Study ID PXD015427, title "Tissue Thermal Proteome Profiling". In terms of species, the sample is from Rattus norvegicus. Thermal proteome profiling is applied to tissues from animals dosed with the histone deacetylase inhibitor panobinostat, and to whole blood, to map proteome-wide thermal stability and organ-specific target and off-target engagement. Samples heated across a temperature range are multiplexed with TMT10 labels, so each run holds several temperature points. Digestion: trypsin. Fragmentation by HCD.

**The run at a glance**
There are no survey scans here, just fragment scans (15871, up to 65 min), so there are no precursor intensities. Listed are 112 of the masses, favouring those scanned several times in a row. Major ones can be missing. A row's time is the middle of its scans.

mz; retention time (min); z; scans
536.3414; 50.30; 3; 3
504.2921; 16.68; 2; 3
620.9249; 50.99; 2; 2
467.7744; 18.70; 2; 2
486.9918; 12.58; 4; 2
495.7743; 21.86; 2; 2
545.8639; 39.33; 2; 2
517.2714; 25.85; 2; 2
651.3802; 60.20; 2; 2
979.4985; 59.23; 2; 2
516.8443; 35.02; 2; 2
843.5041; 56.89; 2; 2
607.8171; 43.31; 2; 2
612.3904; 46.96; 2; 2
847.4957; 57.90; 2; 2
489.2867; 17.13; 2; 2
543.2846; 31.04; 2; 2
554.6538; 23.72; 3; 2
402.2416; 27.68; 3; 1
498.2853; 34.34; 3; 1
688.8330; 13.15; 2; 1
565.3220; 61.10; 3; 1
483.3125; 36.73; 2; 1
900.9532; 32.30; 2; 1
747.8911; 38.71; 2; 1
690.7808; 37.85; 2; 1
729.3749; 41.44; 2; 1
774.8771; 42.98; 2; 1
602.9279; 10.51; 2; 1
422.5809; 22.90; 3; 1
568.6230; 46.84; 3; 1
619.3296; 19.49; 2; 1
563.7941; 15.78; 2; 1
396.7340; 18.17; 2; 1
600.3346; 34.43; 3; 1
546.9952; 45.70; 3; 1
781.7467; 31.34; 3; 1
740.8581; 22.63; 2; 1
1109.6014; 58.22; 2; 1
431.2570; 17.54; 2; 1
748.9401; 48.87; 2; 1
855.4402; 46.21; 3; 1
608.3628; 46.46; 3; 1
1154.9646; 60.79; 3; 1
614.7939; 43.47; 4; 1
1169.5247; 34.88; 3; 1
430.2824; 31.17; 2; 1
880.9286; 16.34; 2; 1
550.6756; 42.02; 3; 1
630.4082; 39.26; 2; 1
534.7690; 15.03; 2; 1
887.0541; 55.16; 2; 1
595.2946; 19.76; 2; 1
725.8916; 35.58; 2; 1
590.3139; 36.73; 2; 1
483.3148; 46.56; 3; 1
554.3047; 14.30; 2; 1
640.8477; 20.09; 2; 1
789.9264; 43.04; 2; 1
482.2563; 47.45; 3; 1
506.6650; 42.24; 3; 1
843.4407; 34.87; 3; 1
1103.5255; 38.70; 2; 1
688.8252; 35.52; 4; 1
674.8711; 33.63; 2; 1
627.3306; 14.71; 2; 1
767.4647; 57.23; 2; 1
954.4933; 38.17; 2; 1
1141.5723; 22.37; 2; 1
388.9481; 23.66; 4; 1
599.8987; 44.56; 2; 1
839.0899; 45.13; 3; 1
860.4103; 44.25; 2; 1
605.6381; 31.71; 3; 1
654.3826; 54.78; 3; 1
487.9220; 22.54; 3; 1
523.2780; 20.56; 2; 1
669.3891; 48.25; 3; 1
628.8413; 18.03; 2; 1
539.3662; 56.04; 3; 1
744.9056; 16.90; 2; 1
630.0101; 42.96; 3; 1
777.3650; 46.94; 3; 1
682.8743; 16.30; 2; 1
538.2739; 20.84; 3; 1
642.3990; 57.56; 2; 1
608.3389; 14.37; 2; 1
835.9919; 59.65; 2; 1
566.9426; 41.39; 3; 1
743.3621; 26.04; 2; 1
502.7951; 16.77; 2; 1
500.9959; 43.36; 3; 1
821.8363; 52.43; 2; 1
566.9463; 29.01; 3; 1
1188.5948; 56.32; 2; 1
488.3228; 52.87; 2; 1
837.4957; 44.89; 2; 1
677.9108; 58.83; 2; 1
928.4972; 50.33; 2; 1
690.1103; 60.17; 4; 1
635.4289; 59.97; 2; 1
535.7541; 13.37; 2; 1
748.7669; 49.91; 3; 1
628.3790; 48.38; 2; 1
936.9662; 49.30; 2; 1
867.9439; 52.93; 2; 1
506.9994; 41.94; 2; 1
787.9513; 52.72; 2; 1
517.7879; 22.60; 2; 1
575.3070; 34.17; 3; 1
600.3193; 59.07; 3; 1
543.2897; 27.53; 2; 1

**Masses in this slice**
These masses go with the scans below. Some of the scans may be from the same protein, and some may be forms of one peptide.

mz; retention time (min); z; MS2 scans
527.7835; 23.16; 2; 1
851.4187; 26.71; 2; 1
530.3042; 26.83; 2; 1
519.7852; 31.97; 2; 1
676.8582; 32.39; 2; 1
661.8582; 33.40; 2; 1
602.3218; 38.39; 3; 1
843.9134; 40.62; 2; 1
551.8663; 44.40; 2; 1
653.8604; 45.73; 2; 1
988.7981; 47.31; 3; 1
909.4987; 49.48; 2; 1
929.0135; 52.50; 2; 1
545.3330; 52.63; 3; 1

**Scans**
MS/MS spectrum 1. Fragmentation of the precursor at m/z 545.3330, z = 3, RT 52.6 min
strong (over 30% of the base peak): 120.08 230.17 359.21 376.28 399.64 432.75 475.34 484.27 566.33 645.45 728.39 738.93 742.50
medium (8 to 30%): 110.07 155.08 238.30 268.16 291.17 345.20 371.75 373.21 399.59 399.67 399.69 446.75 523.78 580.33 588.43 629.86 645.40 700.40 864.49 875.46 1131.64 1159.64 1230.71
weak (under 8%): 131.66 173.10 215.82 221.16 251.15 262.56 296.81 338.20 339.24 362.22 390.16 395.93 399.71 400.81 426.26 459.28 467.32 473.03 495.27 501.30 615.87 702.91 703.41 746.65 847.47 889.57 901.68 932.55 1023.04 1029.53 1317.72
Peak identities: [(376.28, "y1"), (475.34, "y2"), (588.43, "y3"), (645.45, "y4"), (742.50, "y5"), (371.75, "y5²⁺"), (889.57, "y6"), (645.40, "y9²⁺"), (345.20, "b1"), (501.30, "b2"), (251.15, "b2²⁺"), (373.21, "b4²⁺"), (446.75, "b5²⁺"), (495.27, "b6²⁺"), (523.78, "b7²⁺"), (1159.64, "b8"), (580.33, "b8²⁺"), (629.86, "b9²⁺"), (484.27, "b2-NH3"), (291.17, "b3-NH3²⁺"), (728.39, "b4-NH3"), (875.46, "b5-NH3"), (1029.53, "b7-NH3"), (1131.64, "a8"), (155.08, "int. PG"), (268.16, "int. PGL"), (120.08, "immonium F"), (230.17, "cleaved tag")]
Call: (tmt)-DRPFFPGLVK(tmt) 0.99

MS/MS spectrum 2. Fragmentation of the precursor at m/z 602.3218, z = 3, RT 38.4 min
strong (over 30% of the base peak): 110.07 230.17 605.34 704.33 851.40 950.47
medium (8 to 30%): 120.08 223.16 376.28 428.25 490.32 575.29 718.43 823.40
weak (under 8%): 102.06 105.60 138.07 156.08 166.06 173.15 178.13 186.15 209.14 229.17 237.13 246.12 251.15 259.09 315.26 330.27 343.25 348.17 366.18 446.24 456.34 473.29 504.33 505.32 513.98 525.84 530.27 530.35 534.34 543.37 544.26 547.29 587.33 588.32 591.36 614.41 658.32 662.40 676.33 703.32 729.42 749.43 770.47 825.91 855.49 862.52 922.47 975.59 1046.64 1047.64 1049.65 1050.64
Peak identities: [(376.28, "y1"), (490.32, "y2"), (605.34, "y3"), (718.43, "y4"), (855.49, "y5"), (428.25, "y5²⁺"), (446.24, "b2"), (575.29, "b3"), (704.33, "b4"), (851.40, "b5"), (950.47, "b6"), (544.26, "b7²⁺"), (658.32, "b9²⁺"), (473.29, "y2-NH3"), (587.33, "y3-H2O"), (588.32, "y3-NH3"), (547.29, "a3"), (676.33, "a4"), (823.40, "a5"), (922.47, "a6"), (209.14, "int. VH-CO"), (223.16, "int. HI-CO"), (237.13, "int. VH"), (251.15, "int. HI"), (259.09, "int. EE"), (366.18, "int. HIN(deam)"), (102.06, "immonium E"), (110.07, "immonium H"), (120.08, "immonium F"), (230.17, "cleaved tag")]
Call: (tmt)-SEEEFVHIN(deam)NK(tmt) 0.99

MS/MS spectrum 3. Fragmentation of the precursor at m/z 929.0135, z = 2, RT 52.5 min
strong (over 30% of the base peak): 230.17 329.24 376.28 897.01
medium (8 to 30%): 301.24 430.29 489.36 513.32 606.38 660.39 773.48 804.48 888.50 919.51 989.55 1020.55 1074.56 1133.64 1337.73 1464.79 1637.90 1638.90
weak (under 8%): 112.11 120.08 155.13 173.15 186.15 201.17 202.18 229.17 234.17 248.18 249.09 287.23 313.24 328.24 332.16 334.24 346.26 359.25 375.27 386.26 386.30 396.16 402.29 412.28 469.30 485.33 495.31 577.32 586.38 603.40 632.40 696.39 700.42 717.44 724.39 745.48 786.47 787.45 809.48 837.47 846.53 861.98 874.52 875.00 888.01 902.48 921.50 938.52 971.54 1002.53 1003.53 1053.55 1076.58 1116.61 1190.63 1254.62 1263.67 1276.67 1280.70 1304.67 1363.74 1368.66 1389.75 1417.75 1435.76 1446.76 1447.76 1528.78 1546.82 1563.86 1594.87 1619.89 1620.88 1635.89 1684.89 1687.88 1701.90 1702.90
Peak identities: [(376.28, "y1"), (489.36, "y2"), (603.40, "y3"), (717.44, "y4"), (804.48, "y5"), (919.51, "y6"), (1020.55, "y7"), (1133.64, "y8"), (1280.70, "y9"), (1528.78, "y11"), (329.24, "b1"), (430.29, "b2"), (577.32, "b3"), (724.39, "b4"), (837.47, "b5"), (938.52, "b6"), (1053.55, "b7"), (1254.62, "b9"), (1368.66, "b10"), (359.25, "y1-NH3"), (586.38, "y3-NH3"), (700.42, "y4-NH3"), (786.47, "y5-H2O"), (787.45, "y5-NH3"), (902.48, "y6-NH3"), (1002.53, "y7-H2O"), (1003.53, "y7-NH3"), (1116.61, "y8-NH3"), (1263.67, "y9-NH3"), (1363.74, "y10-CH4SO"), (1464.79, "y11-CH4SO"), (412.28, "b2-H2O"), (513.32, "b3-CH4SO"), (660.39, "b4-CH4SO"), (773.48, "b5-CH4SO"), (874.52, "b6-CH4SO"), (989.55, "b7-CH4SO"), (1076.58, "b8-CH4SO"), (1190.63, "b9-CH4SO"), (1304.67, "b10-CH4SO"), (1417.75, "b11-CH4SO"), (301.24, "a1"), (402.29, "a2"), (696.39, "a4"), (809.48, "a5"), (897.01, "precursor-CH4SO²⁺"), (396.16, "int. TM(ox)F"), (120.08, "immonium F"), (230.17, "cleaved tag")]
Call: (tmt)-VTM(ox)FLTDSNNIK(tmt) 0.99

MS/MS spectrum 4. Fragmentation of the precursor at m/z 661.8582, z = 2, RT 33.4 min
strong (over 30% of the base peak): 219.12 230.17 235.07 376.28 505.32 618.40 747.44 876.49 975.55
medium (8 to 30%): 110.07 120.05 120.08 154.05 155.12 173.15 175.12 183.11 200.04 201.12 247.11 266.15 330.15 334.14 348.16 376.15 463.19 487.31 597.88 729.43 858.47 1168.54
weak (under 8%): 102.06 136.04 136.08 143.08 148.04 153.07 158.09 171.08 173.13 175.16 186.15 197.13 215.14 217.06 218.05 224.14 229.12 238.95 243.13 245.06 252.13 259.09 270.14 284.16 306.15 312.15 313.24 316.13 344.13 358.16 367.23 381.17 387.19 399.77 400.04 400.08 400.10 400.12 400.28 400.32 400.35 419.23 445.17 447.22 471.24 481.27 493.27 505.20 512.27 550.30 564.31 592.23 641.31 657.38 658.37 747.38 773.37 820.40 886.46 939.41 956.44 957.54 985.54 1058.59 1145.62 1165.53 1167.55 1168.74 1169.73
Peak identities: [(376.28, "y1"), (505.32, "y2"), (618.40, "y3"), (747.44, "y4"), (876.49, "y5"), (975.55, "y6"), (201.12, "b2"), (348.16, "b3"), (447.22, "b4"), (487.31, "y2-H2O"), (729.43, "y4-H2O"), (858.47, "y5-H2O"), (957.54, "y6-H2O"), (1058.59, "y7-CH4SO"), (1145.62, "y8-CH4SO"), (183.11, "b2-H2O"), (284.16, "b3-CH4SO"), (330.15, "b3-H2O"), (512.27, "b5-CH4SO"), (641.31, "b6-CH4SO"), (173.13, "a2"), (419.23, "a4"), (215.14, "int. EL-CO"), (217.06, "int. SM(ox)-H2O"), (219.12, "int. M(ox)V-CO"), (229.12, "int. VE"), (235.07, "int. SM(ox)"), (243.13, "int. EL"), (247.11, "int. M(ox)V"), (259.09, "int. EE"), (316.13, "int. SM(ox)V-H2O"), (334.14, "int. SM(ox)V"), (358.16, "int. VEE"), (376.15, "int. M(ox)VE"), (463.19, "int. SM(ox)VE"), (471.24, "int. VEEL"), (505.20, "int. M(ox)VEE"), (102.06, "immonium E"), (230.17, "cleaved tag")]
Call: ISM(ox)VEELEK(tmt) 0.99

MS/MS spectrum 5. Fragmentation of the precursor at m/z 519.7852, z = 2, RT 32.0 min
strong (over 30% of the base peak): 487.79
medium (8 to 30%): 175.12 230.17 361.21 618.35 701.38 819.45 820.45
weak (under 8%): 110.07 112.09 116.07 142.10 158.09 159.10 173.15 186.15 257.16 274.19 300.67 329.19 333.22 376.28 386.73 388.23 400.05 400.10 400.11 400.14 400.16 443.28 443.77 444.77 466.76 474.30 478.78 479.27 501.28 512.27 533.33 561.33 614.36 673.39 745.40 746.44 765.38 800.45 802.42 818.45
Peak identities: [(175.12, "y1"), (274.19, "y2"), (361.21, "b1"), (474.30, "b2"), (561.33, "b3"), (618.35, "b4"), (765.38, "b5"), (158.09, "y1-NH3"), (257.16, "y2-NH3"), (501.28, "y5-CH4SO"), (614.36, "y6-CH4SO"), (701.38, "b5-CH4SO"), (800.45, "b6-CH4SO"), (333.22, "a1"), (533.33, "a3"), (487.79, "precursor-CH4SO²⁺"), (112.09, "immonium R-NH3"), (230.17, "cleaved tag")]
Call: (tmt)-MLSGM(ox)VR 0.99

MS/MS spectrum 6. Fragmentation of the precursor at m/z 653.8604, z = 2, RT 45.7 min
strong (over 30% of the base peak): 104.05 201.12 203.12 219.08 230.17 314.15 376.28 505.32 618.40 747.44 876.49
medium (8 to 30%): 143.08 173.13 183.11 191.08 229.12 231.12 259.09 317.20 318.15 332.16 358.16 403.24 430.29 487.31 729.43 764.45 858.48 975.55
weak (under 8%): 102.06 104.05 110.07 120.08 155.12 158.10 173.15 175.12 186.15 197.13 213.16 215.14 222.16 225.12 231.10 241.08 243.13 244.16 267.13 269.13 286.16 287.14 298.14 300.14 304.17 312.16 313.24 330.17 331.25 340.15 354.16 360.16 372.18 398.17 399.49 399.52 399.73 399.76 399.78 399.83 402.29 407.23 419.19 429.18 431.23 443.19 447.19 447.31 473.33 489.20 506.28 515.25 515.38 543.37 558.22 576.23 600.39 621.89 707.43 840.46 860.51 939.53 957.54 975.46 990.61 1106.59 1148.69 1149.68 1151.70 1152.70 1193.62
Against scan 4, the neutral mass is about 16.00 Da lighter. Shared peaks include scan 4's b2, y1, y2, y3, y4, y5 and y6. Shifted by that mass: that scan's b3 to 332.16, b4 to 431.23.
Peak identities: [(376.28, "y1"), (505.32, "y2"), (618.40, "y3"), (747.44, "y4"), (876.49, "y5"), (975.55, "y6"), (1106.59, "y7"), (1193.62, "y8"), (201.12, "b2"), (332.16, "b3"), (431.23, "b4"), (487.31, "y2-H2O"), (600.39, "y3-H2O"), (729.43, "y4-H2O"), (858.48, "y5-H2O"), (957.54, "y6-H2O"), (183.11, "b2-H2O"), (314.15, "b3-H2O"), (173.13, "a2"), (304.17, "a3"), (403.24, "a4"), (191.08, "int. SM-CO"), (203.12, "int. MV-CO"), (215.14, "int. EL-CO"), (219.08, "int. SM"), (225.12, "int. EL-H2O"), (229.12, "int. VE"), (231.10, "int. EE-CO"), (231.12, "int. MV"), (241.08, "int. EE-H2O"), (243.13, "int. EL"), (259.09, "int. EE"), (300.14, "int. SMV-H2O"), (318.15, "int. SMV"), (340.15, "int. VEE-H2O"), (354.16, "int. EEL-H2O"), (358.16, "int. VEE"), (360.16, "int. MVE"), (372.18, "int. EEL"), (447.19, "int. SMVE"), (489.20, "int. MVEE"), (102.06, "immonium E"), (104.05, "immonium M"), (230.17, "cleaved tag")]
Call: ISMVEELEK(tmt) 0.99

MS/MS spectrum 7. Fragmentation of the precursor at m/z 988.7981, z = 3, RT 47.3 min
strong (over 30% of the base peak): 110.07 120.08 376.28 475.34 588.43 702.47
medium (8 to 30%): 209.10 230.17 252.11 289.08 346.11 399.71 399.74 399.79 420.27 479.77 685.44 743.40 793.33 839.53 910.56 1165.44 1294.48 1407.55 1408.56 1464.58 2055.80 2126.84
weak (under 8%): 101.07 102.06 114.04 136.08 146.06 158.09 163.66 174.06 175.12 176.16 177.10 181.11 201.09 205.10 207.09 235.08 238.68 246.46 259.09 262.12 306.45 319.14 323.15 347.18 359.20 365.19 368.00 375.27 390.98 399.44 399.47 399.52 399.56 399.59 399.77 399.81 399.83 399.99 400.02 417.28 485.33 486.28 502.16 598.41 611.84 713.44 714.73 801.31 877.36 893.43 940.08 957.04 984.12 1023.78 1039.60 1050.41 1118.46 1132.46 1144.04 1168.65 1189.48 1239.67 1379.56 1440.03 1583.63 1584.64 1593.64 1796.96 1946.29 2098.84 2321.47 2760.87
Peak identities: [(376.28, "y1"), (475.34, "y2"), (588.43, "y3"), (702.47, "y4"), (839.53, "y5"), (420.27, "y5²⁺"), (910.56, "y6"), (1039.60, "y7"), (1168.65, "y8"), (1239.67, "y9"), (174.06, "b1"), (289.08, "b2"), (346.11, "b3"), (793.33, "b6"), (1050.41, "b8"), (1165.44, "b9"), (1294.48, "b10"), (1407.55, "b11"), (1464.58, "b12"), (685.44, "y4-NH3"), (611.84, "y9-NH3²⁺"), (1593.64, "b13-H2O"), (146.06, "a1"), (1379.56, "a11"), (177.10, "int. GF-CO"), (181.11, "int. AH-CO"), (201.09, "int. AE"), (205.10, "int. GF"), (209.10, "int. AH"), (252.11, "int. HN"), (259.09, "int. EE"), (262.12, "int. FN"), (319.14, "int. GFN"), (323.15, "int. AHN"), (365.19, "int. HNI"), (502.16, "int. PC(cam)DE"), (101.07, "immonium Q"), (102.06, "immonium E"), (110.07, "immonium H"), (120.08, "immonium F"), (136.08, "immonium Y"), (230.17, "cleaved tag"), (1408.56, "b11 13C")]
Call: (ac)-MDGYQRPC(cam)DEIGFNAEEAHNIVK(tmt) 0.99

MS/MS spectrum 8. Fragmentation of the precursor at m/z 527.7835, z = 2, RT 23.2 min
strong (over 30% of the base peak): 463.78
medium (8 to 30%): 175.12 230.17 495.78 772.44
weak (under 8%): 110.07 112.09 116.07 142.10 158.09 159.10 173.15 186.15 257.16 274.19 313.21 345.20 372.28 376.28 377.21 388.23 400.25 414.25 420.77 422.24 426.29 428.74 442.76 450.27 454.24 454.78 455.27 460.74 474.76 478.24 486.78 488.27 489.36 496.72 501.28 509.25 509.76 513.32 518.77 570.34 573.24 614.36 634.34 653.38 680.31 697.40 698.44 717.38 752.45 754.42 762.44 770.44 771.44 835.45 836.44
Compared with scan 5, this peptide measures about 16.00 Da heavier. Recurring here: scan 5's y1 and y2. Moved by the same mass: that scan's b1 to 377.21, b4 to 634.34.
Peak identities: [(175.12, "y1"), (274.19, "y2"), (478.24, "y4"), (377.21, "b1"), (634.34, "b4"), (158.09, "y1-NH3"), (257.16, "y2-NH3"), (414.25, "y4-CH4SO"), (501.28, "y5-CH4SO"), (614.36, "y6-CH4SO"), (426.29, "b2-CH4SO"), (513.32, "b3-CH4SO"), (570.34, "b4-CH4SO"), (717.38, "b5-CH4SO"), (495.78, "precursor-CH4SO²⁺"), (112.09, "immonium R-NH3"), (230.17, "cleaved tag")]
Call: (tmt)-M(ox)LSGM(ox)VR 0.90

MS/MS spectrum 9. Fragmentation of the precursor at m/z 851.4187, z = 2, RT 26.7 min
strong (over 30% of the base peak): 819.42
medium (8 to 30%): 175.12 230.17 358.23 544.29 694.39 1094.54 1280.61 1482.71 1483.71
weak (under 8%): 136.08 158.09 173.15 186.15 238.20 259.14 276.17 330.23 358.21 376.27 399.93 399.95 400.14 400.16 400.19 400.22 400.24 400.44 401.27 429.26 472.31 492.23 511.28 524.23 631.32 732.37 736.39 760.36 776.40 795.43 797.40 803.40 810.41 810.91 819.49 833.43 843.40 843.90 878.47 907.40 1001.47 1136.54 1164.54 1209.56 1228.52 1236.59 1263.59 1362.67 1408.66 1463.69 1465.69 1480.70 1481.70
Peak identities: [(175.12, "y1"), (276.17, "y2"), (694.39, "y6"), (795.43, "y7"), (358.23, "b1"), (429.26, "b2"), (544.29, "b3"), (631.32, "b4"), (760.36, "b5"), (907.40, "b6"), (1228.52, "b9"), (158.09, "y1-NH3"), (259.14, "y2-NH3"), (358.21, "y3-NH3"), (878.47, "y8-CH4SO"), (1094.54, "y10-CH4SO"), (1209.56, "y11-CH4SO"), (1280.61, "y12-CH4SO"), (843.40, "b6-CH4SO"), (1001.47, "b8-CH4SO"), (1164.54, "b9-CH4SO"), (1362.67, "b11-CH4SO"), (1408.66, "b11-H2O"), (330.23, "a1"), (401.27, "a2"), (732.37, "a5"), (819.42, "precursor-CH4SO²⁺"), (136.08, "immonium Y"), (230.17, "cleaved tag")]
Call: (tmt)-QADSEM(ox)TGYVVTR 0.99

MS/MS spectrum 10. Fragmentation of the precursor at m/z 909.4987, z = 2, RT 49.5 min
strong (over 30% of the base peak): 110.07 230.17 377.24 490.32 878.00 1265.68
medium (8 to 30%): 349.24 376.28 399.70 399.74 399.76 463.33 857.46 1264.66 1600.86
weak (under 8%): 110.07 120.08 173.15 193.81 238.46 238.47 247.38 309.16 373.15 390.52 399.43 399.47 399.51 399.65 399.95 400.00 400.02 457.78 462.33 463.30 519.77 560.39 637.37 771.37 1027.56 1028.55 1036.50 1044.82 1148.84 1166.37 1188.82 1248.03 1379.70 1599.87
Peak identities: [(376.28, "y1"), (463.30, "y2"), (637.37, "y4"), (857.46, "y6"), (1027.56, "y8"), (377.24, "b1"), (490.32, "b2"), (349.24, "a1"), (462.33, "a2"), (373.15, "int. PGM(ox)A"), (120.08, "immonium F"), (230.17, "cleaved tag")]
Call: (tmt)-FLPGM(ox)AVGYSSSK(tmt) 0.99

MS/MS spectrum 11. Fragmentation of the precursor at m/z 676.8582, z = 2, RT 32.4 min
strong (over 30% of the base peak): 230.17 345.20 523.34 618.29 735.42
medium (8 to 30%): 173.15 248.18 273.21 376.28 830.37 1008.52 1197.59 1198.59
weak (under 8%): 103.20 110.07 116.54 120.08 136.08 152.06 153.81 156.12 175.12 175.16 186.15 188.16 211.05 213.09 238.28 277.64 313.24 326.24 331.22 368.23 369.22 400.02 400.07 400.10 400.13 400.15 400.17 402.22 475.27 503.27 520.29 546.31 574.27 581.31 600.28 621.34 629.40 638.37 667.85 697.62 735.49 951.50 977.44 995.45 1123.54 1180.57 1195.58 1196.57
Peak identities: [(376.28, "y1"), (523.34, "y2"), (638.37, "y3"), (735.42, "y4"), (951.50, "y6"), (1008.52, "y7"), (345.20, "b1"), (402.22, "b2"), (503.27, "b3"), (618.29, "b4"), (830.37, "b6"), (977.44, "b7"), (621.34, "y3-NH3"), (600.28, "b4-H2O"), (475.27, "a3"), (667.85, "precursor-H2O²⁺"), (213.09, "int. DP"), (120.08, "immonium F"), (230.17, "cleaved tag")]
Call: (tmt)-N(deam)GTDPDFK(tmt) 0.99

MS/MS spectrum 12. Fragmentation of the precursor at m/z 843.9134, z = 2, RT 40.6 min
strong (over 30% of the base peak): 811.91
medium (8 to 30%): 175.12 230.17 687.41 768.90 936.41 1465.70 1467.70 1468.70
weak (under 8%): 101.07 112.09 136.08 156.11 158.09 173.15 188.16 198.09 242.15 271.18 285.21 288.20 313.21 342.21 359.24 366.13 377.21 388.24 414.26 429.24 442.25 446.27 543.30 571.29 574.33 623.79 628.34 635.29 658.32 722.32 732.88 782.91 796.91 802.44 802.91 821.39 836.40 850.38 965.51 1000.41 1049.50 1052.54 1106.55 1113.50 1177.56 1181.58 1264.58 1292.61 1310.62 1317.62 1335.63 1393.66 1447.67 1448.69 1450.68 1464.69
Peak identities: [(175.12, "y1"), (288.20, "y2"), (359.24, "y3"), (446.27, "y4"), (574.33, "y5"), (687.41, "y6"), (802.44, "y7"), (965.51, "y8"), (1052.54, "y9"), (1181.58, "y10"), (1310.62, "y11"), (377.21, "b1"), (635.29, "b3"), (722.32, "b4"), (1000.41, "b6"), (1113.50, "b7"), (158.09, "y1-NH3"), (271.18, "y2-NH3"), (342.21, "y3-NH3"), (429.24, "y4-NH3"), (1292.61, "y11-H2O"), (442.25, "b2-CH4SO"), (571.29, "b3-CH4SO"), (658.32, "b4-CH4SO"), (821.39, "b5-CH4SO"), (936.41, "b6-CH4SO"), (1049.50, "b7-CH4SO"), (1177.56, "b8-CH4SO"), (1264.58, "b9-CH4SO"), (1335.63, "b10-CH4SO"), (811.91, "precursor-CH4SO²⁺"), (366.13, "int. SYD"), (101.07, "immonium Q"), (112.09, "immonium R-NH3"), (136.08, "immonium Y"), (230.17, "cleaved tag")]
Call: (tmt)-M(ox)EESYDLQSALR 0.99

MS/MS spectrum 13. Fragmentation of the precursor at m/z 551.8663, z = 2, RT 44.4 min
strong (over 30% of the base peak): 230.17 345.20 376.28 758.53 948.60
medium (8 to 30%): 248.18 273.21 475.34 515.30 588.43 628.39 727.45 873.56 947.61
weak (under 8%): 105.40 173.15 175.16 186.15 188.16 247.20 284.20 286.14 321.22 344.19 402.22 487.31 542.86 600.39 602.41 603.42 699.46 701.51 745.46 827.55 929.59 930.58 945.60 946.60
Peak identities: no ion series assigned
Call: not identified

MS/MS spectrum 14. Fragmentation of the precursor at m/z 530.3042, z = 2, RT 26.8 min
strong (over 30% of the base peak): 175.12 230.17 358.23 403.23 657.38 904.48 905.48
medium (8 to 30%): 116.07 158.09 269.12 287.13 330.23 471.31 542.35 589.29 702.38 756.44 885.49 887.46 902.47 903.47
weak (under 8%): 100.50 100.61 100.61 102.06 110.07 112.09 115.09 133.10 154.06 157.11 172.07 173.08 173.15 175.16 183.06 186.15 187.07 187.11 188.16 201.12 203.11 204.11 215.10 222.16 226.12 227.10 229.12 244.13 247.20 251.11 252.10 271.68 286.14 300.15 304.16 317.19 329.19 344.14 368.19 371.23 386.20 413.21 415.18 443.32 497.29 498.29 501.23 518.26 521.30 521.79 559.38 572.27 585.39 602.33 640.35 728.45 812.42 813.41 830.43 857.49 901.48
Peak identities: [(175.12, "y1"), (304.16, "y2"), (403.23, "y3"), (518.26, "y4"), (589.29, "y5"), (702.38, "y6"), (358.23, "b1"), (471.31, "b2"), (542.35, "b3"), (657.38, "b4"), (756.44, "b5"), (885.49, "b6"), (157.11, "y1-H2O"), (158.09, "y1-NH3"), (287.13, "y2-NH3"), (386.20, "y3-NH3"), (501.23, "y4-NH3"), (572.27, "y5-NH3"), (640.35, "b4-NH3"), (330.23, "a1"), (443.32, "a2"), (728.45, "a5"), (857.49, "a6"), (521.30, "precursor-H2O²⁺"), (521.79, "precursor-NH3²⁺"), (187.07, "int. AD"), (187.11, "int. DV-CO"), (201.12, "int. VE-CO"), (215.10, "int. DV"), (229.12, "int. VE"), (286.14, "int. ADV"), (300.15, "int. IAD"), (344.14, "int. DVE"), (415.18, "int. ADVE"), (102.06, "immonium E"), (112.09, "immonium R-NH3"), (230.17, "cleaved tag")]
Call: (tmt)-QIADVER 0.99

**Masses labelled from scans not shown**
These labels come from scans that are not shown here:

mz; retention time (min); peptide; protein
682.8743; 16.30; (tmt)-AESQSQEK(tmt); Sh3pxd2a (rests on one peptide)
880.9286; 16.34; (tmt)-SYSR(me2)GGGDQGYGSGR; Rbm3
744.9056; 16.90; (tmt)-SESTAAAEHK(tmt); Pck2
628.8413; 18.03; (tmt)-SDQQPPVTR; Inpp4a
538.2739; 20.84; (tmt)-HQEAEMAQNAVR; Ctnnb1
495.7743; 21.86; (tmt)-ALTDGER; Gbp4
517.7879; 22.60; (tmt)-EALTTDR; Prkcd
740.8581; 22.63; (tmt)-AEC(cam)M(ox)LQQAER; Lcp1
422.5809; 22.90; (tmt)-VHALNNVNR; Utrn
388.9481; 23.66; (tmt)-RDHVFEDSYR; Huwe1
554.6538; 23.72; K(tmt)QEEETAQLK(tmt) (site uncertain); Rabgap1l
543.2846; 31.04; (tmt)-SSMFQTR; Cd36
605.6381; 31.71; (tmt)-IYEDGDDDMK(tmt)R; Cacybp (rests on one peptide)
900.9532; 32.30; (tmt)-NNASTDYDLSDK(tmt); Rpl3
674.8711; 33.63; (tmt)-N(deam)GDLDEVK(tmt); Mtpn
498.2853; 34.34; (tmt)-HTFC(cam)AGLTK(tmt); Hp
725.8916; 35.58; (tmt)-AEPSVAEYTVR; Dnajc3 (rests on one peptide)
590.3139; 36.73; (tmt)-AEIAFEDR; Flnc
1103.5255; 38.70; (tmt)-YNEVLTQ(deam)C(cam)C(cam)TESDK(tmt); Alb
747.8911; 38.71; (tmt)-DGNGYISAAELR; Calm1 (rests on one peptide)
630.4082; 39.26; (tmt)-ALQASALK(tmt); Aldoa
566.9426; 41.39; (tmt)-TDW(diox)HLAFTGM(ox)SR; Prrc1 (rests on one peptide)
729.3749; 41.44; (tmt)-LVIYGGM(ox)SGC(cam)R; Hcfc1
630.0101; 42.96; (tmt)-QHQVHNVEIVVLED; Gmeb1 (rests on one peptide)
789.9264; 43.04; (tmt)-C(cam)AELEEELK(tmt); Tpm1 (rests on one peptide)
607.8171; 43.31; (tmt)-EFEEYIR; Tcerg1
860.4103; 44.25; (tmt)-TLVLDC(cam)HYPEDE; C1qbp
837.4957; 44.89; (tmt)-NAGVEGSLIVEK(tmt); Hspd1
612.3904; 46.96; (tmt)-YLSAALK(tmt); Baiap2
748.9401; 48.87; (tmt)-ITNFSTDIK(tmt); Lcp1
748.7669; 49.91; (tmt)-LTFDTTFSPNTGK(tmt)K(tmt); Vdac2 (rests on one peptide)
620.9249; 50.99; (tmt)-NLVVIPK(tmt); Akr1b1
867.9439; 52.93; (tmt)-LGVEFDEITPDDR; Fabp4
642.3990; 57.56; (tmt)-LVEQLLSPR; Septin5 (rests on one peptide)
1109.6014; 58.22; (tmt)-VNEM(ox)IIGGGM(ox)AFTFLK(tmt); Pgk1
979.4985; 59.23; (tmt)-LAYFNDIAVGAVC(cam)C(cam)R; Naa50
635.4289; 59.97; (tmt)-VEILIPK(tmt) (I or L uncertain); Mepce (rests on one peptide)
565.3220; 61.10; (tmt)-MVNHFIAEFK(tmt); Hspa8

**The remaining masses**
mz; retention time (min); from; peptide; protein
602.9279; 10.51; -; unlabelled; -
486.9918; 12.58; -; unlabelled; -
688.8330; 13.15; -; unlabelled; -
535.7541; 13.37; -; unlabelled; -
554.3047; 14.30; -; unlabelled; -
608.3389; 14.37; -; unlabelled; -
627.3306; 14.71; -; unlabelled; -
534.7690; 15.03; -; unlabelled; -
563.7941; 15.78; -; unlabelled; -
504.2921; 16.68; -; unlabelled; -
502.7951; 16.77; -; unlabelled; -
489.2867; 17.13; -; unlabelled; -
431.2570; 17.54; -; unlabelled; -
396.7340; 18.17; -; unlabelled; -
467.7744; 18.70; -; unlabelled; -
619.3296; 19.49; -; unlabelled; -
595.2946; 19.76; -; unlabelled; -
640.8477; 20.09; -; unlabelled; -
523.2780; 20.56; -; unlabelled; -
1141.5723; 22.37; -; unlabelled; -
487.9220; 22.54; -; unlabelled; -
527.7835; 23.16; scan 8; (tmt)-M(ox)LSGM(ox)VR; Kars1
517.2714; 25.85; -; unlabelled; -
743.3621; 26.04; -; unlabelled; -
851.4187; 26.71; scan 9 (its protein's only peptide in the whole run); (tmt)-QADSEM(ox)TGYVVTR; Mapk12 (rests on one peptide)
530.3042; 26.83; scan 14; (tmt)-QIADVER; Diaph1
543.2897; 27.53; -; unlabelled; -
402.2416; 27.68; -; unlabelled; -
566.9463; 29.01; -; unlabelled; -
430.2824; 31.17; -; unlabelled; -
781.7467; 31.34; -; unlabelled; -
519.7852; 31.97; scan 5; (tmt)-MLSGM(ox)VR; Kars1
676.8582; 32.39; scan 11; (tmt)-N(deam)GTDPDFK(tmt); Diaph1
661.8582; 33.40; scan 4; ISM(ox)VEELEK(tmt); Kars1
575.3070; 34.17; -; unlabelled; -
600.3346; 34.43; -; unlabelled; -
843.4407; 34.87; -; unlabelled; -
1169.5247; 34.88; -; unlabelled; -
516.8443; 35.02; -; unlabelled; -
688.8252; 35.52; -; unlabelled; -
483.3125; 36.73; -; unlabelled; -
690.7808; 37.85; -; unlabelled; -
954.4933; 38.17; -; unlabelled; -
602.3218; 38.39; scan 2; (tmt)-SEEEFVHIN(deam)NK(tmt); Kars1
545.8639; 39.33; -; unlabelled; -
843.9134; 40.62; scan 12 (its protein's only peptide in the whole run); (tmt)-M(ox)EESYDLQSALR; Serpinb10 (rests on one peptide)
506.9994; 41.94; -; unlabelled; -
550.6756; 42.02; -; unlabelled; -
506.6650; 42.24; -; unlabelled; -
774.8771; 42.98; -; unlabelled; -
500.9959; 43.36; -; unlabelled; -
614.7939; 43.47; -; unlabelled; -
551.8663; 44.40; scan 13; unlabelled; -
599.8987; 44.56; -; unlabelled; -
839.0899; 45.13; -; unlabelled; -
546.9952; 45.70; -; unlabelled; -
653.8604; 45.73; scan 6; ISMVEELEK(tmt); Kars1
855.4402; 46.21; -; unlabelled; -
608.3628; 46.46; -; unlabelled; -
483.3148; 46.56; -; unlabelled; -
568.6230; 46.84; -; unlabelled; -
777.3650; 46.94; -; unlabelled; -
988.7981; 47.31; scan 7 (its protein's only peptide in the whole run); (ac)-MDGYQRPC(cam)DEIGFNAEEAHNIVK(tmt); Dynlt3 (rests on one peptide)
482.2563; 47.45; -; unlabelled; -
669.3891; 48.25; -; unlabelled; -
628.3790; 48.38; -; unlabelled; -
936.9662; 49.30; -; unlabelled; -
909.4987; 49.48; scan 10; (tmt)-FLPGM(ox)AVGYSSSK(tmt); Srm
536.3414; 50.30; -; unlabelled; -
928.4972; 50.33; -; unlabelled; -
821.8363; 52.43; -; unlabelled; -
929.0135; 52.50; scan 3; (tmt)-VTM(ox)FLTDSNNIK(tmt); Kars1
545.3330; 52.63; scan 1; (tmt)-DRPFFPGLVK(tmt); Nme2
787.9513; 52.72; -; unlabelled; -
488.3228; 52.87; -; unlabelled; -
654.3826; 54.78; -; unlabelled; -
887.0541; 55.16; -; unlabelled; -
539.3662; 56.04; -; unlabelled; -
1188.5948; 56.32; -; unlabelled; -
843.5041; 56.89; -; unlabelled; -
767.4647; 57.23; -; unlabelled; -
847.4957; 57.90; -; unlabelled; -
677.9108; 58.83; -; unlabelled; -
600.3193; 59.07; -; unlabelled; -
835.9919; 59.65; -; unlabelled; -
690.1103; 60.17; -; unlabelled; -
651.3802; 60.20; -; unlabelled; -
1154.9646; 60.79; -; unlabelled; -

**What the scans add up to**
- Scans 2, 3, 4, 5, 6 and 8: 4 peptides of Lysine--tRNA ligase (Kars1, Q5XIM7). These scans cover residues 194-204, 386-392, 423-431 and 583-594 of its 626 residues.
- Scans 11 and 14: 2 peptides of Protein diaphanous homolog 1 (Diaph1, F1M775). These scans cover residues 446-453 and 1058-1064 of its 1265 residues.